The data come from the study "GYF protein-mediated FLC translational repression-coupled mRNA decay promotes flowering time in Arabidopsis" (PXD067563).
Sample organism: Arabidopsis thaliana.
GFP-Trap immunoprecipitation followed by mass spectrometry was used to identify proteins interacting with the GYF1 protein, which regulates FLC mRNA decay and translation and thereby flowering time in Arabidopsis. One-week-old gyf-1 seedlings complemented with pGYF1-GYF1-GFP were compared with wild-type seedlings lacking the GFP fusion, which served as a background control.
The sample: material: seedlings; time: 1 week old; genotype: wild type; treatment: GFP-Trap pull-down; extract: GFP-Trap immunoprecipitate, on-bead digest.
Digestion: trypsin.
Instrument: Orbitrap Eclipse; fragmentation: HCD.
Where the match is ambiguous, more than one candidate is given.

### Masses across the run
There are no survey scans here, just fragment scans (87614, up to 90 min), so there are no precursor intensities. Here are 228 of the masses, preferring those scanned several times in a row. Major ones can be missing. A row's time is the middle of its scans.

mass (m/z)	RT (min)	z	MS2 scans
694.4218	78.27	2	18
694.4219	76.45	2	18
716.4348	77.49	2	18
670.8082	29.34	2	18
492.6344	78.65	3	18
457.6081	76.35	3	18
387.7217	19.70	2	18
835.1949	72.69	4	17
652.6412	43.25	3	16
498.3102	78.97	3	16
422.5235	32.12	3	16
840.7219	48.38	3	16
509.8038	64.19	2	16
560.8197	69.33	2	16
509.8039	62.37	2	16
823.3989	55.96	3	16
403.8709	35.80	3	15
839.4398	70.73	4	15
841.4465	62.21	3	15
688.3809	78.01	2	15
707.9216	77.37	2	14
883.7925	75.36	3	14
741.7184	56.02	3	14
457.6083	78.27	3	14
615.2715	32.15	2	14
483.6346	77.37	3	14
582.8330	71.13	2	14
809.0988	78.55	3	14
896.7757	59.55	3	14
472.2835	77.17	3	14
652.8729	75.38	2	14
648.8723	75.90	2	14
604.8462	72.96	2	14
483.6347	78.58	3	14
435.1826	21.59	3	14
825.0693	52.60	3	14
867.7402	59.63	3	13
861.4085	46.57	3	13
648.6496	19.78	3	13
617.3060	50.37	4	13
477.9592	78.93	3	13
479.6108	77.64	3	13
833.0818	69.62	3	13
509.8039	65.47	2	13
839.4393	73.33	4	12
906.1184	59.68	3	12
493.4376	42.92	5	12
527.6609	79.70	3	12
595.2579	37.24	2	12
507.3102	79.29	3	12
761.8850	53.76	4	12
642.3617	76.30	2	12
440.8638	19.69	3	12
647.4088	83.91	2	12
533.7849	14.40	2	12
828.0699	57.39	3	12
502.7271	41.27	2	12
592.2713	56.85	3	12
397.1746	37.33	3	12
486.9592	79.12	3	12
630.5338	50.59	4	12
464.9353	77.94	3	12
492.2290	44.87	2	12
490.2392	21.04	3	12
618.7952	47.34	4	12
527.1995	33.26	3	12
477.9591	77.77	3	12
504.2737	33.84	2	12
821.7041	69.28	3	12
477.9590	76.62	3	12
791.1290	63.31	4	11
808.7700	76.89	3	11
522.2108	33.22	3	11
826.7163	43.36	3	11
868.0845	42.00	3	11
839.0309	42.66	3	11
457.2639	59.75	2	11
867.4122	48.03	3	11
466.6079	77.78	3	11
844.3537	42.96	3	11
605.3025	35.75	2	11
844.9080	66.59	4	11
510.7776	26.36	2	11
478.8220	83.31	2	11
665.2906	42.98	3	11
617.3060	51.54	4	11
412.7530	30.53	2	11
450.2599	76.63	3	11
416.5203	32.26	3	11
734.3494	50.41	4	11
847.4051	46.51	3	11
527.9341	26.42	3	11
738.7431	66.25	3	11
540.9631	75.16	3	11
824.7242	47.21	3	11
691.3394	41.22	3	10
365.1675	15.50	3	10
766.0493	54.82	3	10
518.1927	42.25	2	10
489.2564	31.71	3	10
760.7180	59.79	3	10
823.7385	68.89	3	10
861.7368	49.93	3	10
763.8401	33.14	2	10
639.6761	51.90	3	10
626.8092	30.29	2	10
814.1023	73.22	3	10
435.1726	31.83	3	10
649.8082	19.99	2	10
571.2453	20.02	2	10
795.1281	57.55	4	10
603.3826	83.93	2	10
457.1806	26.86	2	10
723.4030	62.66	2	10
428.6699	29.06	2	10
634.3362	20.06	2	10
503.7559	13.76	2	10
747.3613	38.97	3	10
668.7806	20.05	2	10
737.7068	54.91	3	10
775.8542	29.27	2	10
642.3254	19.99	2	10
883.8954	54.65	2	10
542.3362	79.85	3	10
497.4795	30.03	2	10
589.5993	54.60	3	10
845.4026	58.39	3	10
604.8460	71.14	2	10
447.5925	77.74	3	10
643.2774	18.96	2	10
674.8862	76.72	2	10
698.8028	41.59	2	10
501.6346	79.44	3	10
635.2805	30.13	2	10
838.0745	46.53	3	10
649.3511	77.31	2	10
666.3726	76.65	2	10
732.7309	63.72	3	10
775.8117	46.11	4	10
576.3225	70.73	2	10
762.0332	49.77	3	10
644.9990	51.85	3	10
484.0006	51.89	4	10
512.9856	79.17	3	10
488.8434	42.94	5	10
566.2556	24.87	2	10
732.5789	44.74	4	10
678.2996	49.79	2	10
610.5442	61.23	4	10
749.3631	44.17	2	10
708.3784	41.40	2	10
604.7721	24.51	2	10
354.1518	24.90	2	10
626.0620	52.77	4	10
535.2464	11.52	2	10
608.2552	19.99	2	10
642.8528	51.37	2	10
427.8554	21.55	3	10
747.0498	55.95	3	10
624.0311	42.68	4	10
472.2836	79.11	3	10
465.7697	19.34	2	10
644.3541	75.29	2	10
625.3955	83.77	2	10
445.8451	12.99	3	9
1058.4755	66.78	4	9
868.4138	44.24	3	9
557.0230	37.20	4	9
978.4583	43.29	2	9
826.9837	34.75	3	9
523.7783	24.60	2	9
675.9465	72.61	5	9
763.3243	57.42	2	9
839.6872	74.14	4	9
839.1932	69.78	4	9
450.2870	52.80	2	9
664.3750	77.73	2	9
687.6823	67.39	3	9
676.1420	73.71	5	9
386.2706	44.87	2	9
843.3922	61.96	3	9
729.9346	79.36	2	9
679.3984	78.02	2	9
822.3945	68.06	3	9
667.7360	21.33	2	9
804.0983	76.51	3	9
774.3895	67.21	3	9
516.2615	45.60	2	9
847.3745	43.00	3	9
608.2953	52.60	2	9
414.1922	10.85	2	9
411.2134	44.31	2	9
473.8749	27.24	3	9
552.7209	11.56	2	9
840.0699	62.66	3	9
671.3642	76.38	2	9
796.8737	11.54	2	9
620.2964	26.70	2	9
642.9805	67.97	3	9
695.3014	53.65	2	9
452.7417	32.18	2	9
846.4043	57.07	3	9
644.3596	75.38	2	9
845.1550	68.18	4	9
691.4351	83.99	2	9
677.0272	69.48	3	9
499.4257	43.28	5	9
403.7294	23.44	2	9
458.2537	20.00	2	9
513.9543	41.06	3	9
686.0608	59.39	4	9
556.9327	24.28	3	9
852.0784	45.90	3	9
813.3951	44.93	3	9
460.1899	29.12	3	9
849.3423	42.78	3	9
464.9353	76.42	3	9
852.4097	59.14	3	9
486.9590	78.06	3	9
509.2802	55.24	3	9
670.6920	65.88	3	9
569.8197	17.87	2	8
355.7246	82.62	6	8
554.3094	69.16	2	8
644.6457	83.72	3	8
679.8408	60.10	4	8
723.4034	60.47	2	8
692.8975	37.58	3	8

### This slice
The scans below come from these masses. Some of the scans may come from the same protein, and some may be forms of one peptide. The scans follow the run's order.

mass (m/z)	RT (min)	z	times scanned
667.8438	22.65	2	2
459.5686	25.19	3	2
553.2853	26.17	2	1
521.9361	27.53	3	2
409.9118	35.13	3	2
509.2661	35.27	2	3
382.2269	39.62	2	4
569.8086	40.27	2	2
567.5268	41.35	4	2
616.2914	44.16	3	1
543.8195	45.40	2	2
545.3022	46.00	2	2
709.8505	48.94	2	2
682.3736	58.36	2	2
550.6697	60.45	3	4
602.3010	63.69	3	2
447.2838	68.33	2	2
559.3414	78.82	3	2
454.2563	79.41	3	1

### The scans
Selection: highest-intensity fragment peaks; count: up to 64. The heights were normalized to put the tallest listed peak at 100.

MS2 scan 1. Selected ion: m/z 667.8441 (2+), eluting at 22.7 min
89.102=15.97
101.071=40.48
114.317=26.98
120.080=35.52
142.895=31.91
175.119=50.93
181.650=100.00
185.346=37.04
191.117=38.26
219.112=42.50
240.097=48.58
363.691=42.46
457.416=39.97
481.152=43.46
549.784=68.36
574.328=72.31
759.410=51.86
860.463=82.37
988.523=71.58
Proposed sequence: FAQQTNAGQLTR 0.99
From: Protein ABCI7, chloroplastic (ABCI7, Q9LQK7)
Peak identities: Q immonium at 101.07; F immonium at 120.08; y1 at 175.12; a2 at 191.12; b2 at 219.11; y10-H2O++ at 549.78; y5 at 574.33; y7 at 759.41; y8 at 860.46; y9 at 988.52

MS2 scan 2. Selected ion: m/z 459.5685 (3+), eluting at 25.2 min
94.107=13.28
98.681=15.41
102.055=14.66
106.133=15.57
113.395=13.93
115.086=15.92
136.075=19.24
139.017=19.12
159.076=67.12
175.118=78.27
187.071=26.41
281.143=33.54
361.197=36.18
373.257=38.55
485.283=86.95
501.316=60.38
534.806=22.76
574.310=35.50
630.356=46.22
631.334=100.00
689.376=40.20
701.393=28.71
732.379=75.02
Proposed sequence: DRGPYSAEQVVR 0.95
From: Aluminum induced protein with YGL and LRDR motifs (At3g22850, Q9LIL3)
Peak identities: E immonium at 102.06; Y immonium at 136.08; internal SA at 159.08; y1 at 175.12; y3 at 373.26; y4 at 501.32; y5 at 630.36; y11++ at 631.33; y6 at 701.39

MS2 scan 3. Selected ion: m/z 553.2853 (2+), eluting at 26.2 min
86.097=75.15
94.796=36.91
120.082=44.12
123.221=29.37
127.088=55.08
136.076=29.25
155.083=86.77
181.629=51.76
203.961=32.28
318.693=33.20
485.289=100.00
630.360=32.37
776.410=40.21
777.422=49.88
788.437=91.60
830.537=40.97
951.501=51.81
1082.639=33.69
Proposed sequence: GPYSAEQVVR 0.90
From: Aluminum induced protein with YGL and LRDR motifs (At3g22850, Q9LIL3)
Peak identities: a2 at 127.09; Y immonium at 136.08; b2 at 155.08; y5 at 630.36; y7 at 788.44; y8 at 951.50

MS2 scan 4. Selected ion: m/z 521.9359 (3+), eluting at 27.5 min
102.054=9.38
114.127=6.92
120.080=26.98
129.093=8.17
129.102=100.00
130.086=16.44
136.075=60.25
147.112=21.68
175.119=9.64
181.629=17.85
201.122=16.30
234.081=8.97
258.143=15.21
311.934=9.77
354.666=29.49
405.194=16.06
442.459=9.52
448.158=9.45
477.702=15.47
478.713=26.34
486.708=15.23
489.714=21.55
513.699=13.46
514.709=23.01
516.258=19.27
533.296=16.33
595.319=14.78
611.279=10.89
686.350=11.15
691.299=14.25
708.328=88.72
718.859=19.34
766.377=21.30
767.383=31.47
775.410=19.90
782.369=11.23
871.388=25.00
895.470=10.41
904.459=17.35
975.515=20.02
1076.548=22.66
Proposed sequence: KMDLTAEELKEEK 0.99
From: Malate dehydrogenase 1, cytoplasmic (MDH1, P93819) (or a close relative)
Peak identities: E immonium at 102.05; y1-H2O at 129.10; y1-NH3 at 130.09; y1 at 147.11; y2-H2O at 258.14; y3 at 405.19; b9++ at 516.26; y4 at 533.30; y10++ at 595.32; y6 at 775.41; y7 at 904.46; y8 at 975.52; y9 at 1076.55

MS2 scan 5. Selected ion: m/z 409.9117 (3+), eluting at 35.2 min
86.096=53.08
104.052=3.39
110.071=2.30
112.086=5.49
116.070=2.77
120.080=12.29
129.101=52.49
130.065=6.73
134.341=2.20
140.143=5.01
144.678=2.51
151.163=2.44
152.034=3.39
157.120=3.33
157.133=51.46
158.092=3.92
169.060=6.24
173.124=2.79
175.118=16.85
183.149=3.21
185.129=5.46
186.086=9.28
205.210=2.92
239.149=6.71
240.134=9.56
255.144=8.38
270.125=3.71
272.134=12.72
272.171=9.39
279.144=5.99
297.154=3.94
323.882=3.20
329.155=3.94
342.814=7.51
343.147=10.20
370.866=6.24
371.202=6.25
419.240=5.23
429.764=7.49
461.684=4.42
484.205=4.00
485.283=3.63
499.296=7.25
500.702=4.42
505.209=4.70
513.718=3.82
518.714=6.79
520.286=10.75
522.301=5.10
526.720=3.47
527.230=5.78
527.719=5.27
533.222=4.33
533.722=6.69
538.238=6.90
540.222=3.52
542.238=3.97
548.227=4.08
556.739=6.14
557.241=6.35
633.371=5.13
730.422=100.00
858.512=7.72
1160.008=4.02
Proposed sequence: ALGQKPLTFPR 0.99
From: Glutamate--glyoxylate aminotransferase 1 (GGAT1, Q9LR30) (or a close relative)
Peak identities: L/I immonium at 86.10; R-NH3 immonium at 112.09; F immonium at 120.08; a2 at 157.13; y1-NH3 at 158.09; y1 at 175.12; b2 at 185.13; internal GQ at 186.09; y2-NH3 at 255.14; y2 at 272.17; y3 at 419.24; y7++ at 429.76; y8-NH3++ at 485.28; y4 at 520.29; y9++ at 522.30; y5 at 633.37; y6 at 730.42; y7 at 858.51

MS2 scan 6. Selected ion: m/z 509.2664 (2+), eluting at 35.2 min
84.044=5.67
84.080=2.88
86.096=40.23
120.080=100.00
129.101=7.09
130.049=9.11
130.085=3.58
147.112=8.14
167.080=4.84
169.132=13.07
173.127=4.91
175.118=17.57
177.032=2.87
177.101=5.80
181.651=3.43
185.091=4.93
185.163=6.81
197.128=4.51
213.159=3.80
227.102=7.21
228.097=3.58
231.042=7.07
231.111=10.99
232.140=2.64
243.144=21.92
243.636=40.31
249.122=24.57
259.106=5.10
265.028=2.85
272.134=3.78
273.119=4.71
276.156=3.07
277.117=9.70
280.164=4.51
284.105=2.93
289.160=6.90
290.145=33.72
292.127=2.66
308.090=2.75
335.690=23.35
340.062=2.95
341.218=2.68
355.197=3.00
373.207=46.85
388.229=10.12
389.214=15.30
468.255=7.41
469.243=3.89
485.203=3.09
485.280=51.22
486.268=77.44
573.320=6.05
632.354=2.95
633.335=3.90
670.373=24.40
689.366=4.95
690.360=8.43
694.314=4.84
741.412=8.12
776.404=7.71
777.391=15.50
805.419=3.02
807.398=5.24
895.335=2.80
Proposed sequence: EFAPSIPEK 0.99
From: Malate dehydrogenase 1, cytoplasmic (MDH1, P93819) (or a close relative)
Peak identities: E-H2O immonium at 84.04; K-NH3 immonium at 84.08; L/I immonium at 86.10; F immonium at 120.08; y1-H2O at 129.10; y1-NH3 at 130.09; y1 at 147.11; a2 at 249.12; b2-H2O at 259.11; y2 at 276.16; b2 at 277.12; y6++ at 335.69; y3-H2O at 355.20; y3 at 373.21; y5 at 573.32; y6 at 670.37; y7 at 741.41

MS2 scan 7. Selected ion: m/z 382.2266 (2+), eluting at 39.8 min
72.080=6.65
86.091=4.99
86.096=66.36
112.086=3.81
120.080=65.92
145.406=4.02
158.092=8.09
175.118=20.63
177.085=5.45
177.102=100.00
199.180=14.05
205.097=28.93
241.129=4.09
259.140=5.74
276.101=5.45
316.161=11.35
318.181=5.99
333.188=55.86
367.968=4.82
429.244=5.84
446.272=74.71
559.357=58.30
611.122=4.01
Proposed sequence: GFLLGTR 0.99
From: Photosystem II stability/assembly factor HCF136, chloroplastic (HCF136, O82660)
Peak identities: L/I immonium at 86.10; R-NH3 immonium at 112.09; F immonium at 120.08; y1-NH3 at 158.09; y1 at 175.12; a2 at 177.10; b2 at 205.10; y2-NH3 at 259.14; y3-NH3 at 316.16; b3 at 318.18; y3 at 333.19; y4-NH3 at 429.24; y4 at 446.27; y5 at 559.36

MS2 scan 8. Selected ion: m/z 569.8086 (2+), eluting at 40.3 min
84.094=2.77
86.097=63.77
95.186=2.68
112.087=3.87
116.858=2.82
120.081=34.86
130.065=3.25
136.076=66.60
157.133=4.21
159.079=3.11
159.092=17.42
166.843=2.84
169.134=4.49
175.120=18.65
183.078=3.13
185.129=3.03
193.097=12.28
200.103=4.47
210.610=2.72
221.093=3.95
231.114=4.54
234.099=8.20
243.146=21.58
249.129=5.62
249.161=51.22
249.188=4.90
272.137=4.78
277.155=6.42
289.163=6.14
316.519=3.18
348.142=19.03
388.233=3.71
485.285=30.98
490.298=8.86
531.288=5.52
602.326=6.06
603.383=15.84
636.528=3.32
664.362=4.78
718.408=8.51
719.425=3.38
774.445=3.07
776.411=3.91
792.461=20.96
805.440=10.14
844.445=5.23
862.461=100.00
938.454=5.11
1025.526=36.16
Proposed sequence: IYGSDITTLR 0.99
From: Alpha-xylosidase 1 (XYL1, Q9S7Y7)
Peak identities: L/I immonium at 86.10; R-NH3 immonium at 112.09; Y immonium at 136.08; y1 at 175.12; internal YG-CO at 193.10; internal YG at 221.09; a2 at 249.16; b2 at 277.16; y4 at 490.30; y5 at 603.38; y6 at 718.41; y7 at 805.44; y8-H2O at 844.45; y8 at 862.46; y9 at 1025.53

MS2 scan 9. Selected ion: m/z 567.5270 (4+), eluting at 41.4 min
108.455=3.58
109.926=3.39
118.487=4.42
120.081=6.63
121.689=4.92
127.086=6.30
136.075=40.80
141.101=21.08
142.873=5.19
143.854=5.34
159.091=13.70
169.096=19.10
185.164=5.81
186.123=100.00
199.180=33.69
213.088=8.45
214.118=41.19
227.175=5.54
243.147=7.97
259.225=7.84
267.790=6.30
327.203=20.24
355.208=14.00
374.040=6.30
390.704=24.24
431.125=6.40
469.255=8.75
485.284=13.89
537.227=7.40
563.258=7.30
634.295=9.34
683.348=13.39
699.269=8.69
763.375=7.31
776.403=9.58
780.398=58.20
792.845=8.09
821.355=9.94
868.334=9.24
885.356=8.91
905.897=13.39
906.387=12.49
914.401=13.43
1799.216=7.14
Proposed sequence: NVIIWGN(deam)HSSSQYPDVNHAK 0.75; else NVIIWGNHSSSQ(deam)YPDVNHAK 0.05
The peaks do not settle the modification site.
From: Malate dehydrogenase 1, cytoplasmic (MDH1, P93819), if the peptide is right
Peak identities (best match): Y immonium at 136.08; W immonium at 159.09; a2 at 186.12; internal II-CO at 199.18; internal PD at 213.09; b2 at 214.12; internal II at 227.18; b3 at 327.20; y3 at 355.21; y7++ at 390.70; y4 at 469.26; internal PDVNH at 563.26; internal PDVNHA at 634.30; y6 at 683.35; y7-NH3 at 763.38; y7 at 780.40; y14++ at 792.85; y15++ at 821.36; y16-NH3++ at 905.90; y16++ at 914.40

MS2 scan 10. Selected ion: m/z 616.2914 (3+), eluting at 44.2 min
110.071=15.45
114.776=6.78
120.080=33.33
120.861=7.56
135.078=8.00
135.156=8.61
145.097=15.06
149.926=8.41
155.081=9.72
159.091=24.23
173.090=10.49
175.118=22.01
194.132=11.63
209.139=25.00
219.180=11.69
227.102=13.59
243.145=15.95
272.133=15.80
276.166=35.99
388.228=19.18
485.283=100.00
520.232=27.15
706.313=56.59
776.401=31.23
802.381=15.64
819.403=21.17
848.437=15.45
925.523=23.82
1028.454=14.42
Proposed sequence: IHYETTGPEIWEDTR 0.99
From: Cysteine synthase, chloroplastic/chromoplastic (OASB, P47999)
Peak identities: H immonium at 110.07; W immonium at 159.09; y1 at 175.12; b4++ at 272.13; y2 at 276.17; y4 at 520.23; y5 at 706.31; b7 at 802.38; y6 at 819.40; b9 at 1028.45

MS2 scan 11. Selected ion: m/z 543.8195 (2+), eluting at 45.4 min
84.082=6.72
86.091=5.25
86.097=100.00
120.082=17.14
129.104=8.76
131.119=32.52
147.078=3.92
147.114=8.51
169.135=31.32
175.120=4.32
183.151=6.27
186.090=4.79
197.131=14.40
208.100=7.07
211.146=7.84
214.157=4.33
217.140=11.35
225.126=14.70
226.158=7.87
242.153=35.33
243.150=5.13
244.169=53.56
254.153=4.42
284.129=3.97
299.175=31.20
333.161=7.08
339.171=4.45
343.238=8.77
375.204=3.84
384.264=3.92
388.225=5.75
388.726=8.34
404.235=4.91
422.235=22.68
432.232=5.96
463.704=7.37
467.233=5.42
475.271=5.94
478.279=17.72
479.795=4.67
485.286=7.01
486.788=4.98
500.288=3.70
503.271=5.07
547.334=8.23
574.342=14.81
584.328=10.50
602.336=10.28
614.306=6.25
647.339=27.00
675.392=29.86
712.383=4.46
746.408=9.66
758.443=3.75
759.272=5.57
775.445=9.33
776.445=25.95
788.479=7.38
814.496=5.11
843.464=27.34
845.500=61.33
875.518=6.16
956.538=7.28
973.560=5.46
Proposed sequence: IQGIGAGFVPK 0.99
From: Cysteine synthase, chloroplastic/chromoplastic (OASB, P47999)
Peak identities: K-NH3 immonium at 84.08; L/I immonium at 86.10; F immonium at 120.08; y1-H2O at 129.10; y1 at 147.11; internal VP-CO at 169.14; internal QG at 186.09; internal VP at 197.13; a2 at 214.16; b2-NH3 at 225.13; y2-H2O at 226.16; b2 at 242.15; y2 at 244.17; b3 at 299.18; internal GAGF at 333.16; y3 at 343.24; y5 at 547.33; y7 at 675.39; y8 at 788.48; y9 at 845.50; y10-NH3 at 956.54; y10 at 973.56

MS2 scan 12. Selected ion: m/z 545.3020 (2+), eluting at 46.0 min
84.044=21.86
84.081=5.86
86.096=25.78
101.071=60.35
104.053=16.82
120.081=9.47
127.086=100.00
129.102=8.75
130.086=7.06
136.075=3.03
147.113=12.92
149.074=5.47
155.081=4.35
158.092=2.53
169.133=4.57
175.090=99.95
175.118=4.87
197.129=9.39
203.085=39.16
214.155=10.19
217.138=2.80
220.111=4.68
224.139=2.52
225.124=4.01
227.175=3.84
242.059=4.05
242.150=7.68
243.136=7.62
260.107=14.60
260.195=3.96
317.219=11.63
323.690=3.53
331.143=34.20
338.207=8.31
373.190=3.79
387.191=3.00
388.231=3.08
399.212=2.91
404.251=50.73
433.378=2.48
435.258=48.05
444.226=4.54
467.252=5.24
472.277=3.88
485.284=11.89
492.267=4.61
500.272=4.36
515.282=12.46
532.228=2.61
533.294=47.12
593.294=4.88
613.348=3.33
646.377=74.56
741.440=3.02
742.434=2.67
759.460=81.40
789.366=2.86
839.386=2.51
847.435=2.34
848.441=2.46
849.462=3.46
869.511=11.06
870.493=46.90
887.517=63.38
Proposed sequence: AMQLLESGLK 0.99
From: Large ribosomal subunit protein uL5z (RPL11A, P42795) (or a close relative)
Peak identities: E-H2O immonium at 84.04; K-NH3 immonium at 84.08; L/I immonium at 86.10; Q immonium at 101.07; M immonium at 104.05; y1-H2O at 129.10; y1-NH3 at 130.09; y1 at 147.11; a2 at 175.09; b2 at 203.09; internal QL-CO at 214.16; internal LE-H2O at 225.12; internal LL at 227.18; internal QL at 242.15; internal LE at 243.14; internal MQ at 260.11; y2 at 260.20; y3 at 317.22; y6++ at 323.69; b3 at 331.14; internal MQL at 373.19; y4 at 404.25; y8-H2O++ at 435.26; b4 at 444.23; y5-H2O at 515.28; y5 at 533.29; y6 at 646.38; y7-NH3 at 742.43; y7 at 759.46; y8-H2O at 869.51; y8-NH3 at 870.49; y8 at 887.52

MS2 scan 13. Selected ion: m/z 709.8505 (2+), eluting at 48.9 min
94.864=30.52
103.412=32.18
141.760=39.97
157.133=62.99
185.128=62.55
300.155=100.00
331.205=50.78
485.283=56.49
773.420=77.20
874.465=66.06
Proposed sequence: ALDMNTAEDAIVR 0.90
From: Thiamine thiazole synthase, chloroplastic (THI1, Q38814)
Peak identities: a2 at 157.13; b2 at 185.13; b3 at 300.16; y7 at 773.42; y8 at 874.47

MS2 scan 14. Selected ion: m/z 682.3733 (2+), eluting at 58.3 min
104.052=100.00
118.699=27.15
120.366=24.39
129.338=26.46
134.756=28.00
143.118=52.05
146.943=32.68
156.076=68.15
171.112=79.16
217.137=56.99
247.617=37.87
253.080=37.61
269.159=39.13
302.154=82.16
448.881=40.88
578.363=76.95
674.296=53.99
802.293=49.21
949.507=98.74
Proposed sequence: GIMLGADQPVILH 0.99
From: Malate dehydrogenase 1, cytoplasmic (MDH1, P93819) (or a close relative)
Peak identities: M immonium at 104.05; a2 at 143.12; y1 at 156.08; b2 at 171.11; y2 at 269.16; b3 at 302.15; y5 at 578.36; y9 at 949.51

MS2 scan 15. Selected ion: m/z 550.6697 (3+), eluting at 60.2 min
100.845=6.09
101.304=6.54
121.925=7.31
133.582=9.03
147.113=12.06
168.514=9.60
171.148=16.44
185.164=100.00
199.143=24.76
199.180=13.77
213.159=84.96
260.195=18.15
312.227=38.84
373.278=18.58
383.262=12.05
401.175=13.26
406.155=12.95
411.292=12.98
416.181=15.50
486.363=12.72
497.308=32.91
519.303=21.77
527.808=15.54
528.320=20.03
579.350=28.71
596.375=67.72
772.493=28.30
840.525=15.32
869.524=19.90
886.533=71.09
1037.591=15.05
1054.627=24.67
Proposed sequence: VLVVANPANTNALILK 0.99
From: Malate dehydrogenase 1, cytoplasmic (MDH1, P93819) (or a close relative)
Peak identities: y1 at 147.11; internal VV-CO at 171.15; a2 at 185.16; internal VV at 199.14; b2 at 213.16; y2 at 260.20; b3 at 312.23; y3 at 373.28; internal LVVA at 383.26; internal ANTN at 401.18; b4 at 411.29; y4 at 486.36; y10-NH3++ at 519.30; y10++ at 527.81; b6-NH3 at 579.35; b6 at 596.38; y7 at 772.49; y8-NH3 at 869.52; y8 at 886.53; y10-NH3 at 1037.59; y10 at 1054.63

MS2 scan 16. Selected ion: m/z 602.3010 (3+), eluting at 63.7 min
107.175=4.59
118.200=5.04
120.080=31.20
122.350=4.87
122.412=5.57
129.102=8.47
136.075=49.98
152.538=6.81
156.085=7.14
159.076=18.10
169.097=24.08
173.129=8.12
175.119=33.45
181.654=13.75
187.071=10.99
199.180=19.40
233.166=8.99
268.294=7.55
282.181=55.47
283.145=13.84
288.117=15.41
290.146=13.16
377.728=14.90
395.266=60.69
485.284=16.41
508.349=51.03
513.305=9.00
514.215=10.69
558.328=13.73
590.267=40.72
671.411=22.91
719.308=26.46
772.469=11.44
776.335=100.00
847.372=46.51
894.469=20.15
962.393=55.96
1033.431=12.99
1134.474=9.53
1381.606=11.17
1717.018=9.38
Proposed sequence: PAILLYTADAGENWDR 0.99
From: Photosystem II stability/assembly factor HCF136, chloroplastic (HCF136, O82660)
Peak identities: Y immonium at 136.08; internal AD-CO at 159.08; b2 at 169.10; y1 at 175.12; internal AD at 187.07; b3 at 282.18; internal TAD at 288.12; y2 at 290.15; b4 at 395.27; b5 at 508.35; y4 at 590.27; b6 at 671.41; y5 at 719.31; b7 at 772.47; y6 at 776.34; y7 at 847.37; y8 at 962.39; y9 at 1033.43; y10 at 1134.47

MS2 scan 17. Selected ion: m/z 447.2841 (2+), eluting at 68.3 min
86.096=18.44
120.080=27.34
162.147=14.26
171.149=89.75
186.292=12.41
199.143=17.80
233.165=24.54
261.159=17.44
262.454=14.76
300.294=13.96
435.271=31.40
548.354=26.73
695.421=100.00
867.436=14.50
Proposed sequence: VVFILFR 0.98
From: Protein FLOWERING LOCUS T (FT, Q9SXZ2)
Peak identities: L/I immonium at 86.10; F immonium at 120.08; a2 at 171.15; b2 at 199.14; internal FI-CO at 233.17; internal FI at 261.16; y3 at 435.27; y4 at 548.35; y5 at 695.42

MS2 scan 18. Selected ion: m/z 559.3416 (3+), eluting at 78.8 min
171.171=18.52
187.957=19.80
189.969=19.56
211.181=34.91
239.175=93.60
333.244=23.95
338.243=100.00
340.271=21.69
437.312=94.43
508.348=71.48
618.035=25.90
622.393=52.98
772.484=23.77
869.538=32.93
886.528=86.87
Proposed sequence: (+26)-VLVVANPANTNALILK 0.40
From: Malate dehydrogenase 1, cytoplasmic (MDH1, P93819) (or a close relative), if the peptide is right
Peak identities: a2 at 211.18; b2 at 239.18; b3 at 338.24; b4 at 437.31; b5 at 508.35; b6 at 622.39; y7 at 772.48; y8 at 886.53

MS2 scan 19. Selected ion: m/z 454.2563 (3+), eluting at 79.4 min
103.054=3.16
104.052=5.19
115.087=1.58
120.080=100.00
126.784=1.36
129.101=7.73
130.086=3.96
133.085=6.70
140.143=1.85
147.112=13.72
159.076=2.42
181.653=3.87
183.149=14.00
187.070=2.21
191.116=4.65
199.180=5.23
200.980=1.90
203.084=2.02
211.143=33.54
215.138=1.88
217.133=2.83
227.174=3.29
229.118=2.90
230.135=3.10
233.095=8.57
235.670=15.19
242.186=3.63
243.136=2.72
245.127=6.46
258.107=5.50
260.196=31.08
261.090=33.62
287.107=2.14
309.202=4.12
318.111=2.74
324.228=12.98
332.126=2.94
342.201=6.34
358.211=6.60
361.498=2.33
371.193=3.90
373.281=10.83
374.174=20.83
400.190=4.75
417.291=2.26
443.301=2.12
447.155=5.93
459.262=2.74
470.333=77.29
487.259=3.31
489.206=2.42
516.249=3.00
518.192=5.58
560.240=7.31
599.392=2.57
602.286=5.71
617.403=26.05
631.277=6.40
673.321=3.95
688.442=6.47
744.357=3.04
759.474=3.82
Proposed sequence: MELIDAAFPLLK 0.99
From: Malate dehydrogenase 1, cytoplasmic (MDH1, P93819)
Peak identities: M immonium at 104.05; F immonium at 120.08; y1-H2O at 129.10; y1-NH3 at 130.09; y1 at 147.11; internal DA-CO at 159.08; internal PL-CO at 183.15; internal DA at 187.07; internal LI-CO at 199.18; internal PL at 211.14; internal EL-CO at 215.14; internal FP-CO at 217.13; internal LI at 227.17; internal ID at 229.12; a2 at 233.10; y4++ at 235.67; y2-H2O at 242.19; internal EL at 243.14; internal FP at 245.13; internal DAA at 258.11; y2 at 260.20; b2 at 261.09; y5++ at 309.20; internal PLL at 324.23; internal LID at 342.20; internal FPL at 358.21; internal IDAA at 371.19; y3 at 373.28; b3 at 374.17; a4 at 459.26; y4 at 470.33; b4 at 487.26; b5 at 602.29; y5 at 617.40; b6 at 673.32; y6 at 688.44; b7 at 744.36; y7 at 759.47

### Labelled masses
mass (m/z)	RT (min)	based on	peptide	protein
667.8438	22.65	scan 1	FAQQTNAGQLTR	ABCI7
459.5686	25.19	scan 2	DRGPYSAEQVVR	Aluminum induced protein with YGL and LRDR motifs (Q9LIL3)
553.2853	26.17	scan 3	GPYSAEQVVR	Aluminum induced protein with YGL and LRDR motifs (Q9LIL3)
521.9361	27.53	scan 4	KMDLTAEELKEEK	MDH1 (or a close relative)
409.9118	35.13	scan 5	ALGQKPLTFPR	GGAT1 (or a close relative)
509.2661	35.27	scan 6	EFAPSIPEK	MDH1 (or a close relative)
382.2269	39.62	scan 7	GFLLGTR	HCF136
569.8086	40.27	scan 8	IYGSDITTLR	XYL1
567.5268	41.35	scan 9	NVIIWGN(deam)HSSSQYPDVNHAK (uncertain)	MDH1, if the peptide is right
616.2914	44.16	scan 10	IHYETTGPEIWEDTR	OASB
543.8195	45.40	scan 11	IQGIGAGFVPK	OASB
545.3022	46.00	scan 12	AMQLLESGLK	RPL11A (or a close relative)
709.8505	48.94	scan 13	ALDMNTAEDAIVR	THI1
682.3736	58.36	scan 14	GIMLGADQPVILH	MDH1 (or a close relative)
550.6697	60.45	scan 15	VLVVANPANTNALILK	MDH1 (or a close relative)
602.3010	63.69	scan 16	PAILLYTADAGENWDR	HCF136
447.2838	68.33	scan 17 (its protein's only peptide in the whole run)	VVFILFR	FT (rests on one peptide)
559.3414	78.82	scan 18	(+26)-VLVVANPANTNALILK (only a guess)	MDH1 (or a close relative), if the peptide is right
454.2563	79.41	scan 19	MELIDAAFPLLK	MDH1

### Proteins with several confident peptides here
- Scans 2 and 3: 2 peptides of Aluminum induced protein with YGL and LRDR motifs (At3g22850, Q9LIL3). These scans cover residues 114-125 of its 248 residues.
- Scans 4, 6, 14, 15 and 19: 5 peptides of Malate dehydrogenase 1, cytoplasmic (MDH1, P93819). These scans cover residues 28-40, 56-67, 127-151 and 312-324 of its 332 residues. 4 of the peptides could also come from a close relative. Scans 9 and 18 may belong here too.
- Scans 7 and 16: 2 peptides of Photosystem II stability/assembly factor HCF136, chloroplastic (HCF136, O82660). These scans cover residues 111-117 and 163-178 of its 403 residues.
- Scans 10 and 11: 2 peptides of Cysteine synthase, chloroplastic/chromoplastic (OASB, P47999). These scans cover residues 226-240 and 293-303 of its 392 residues.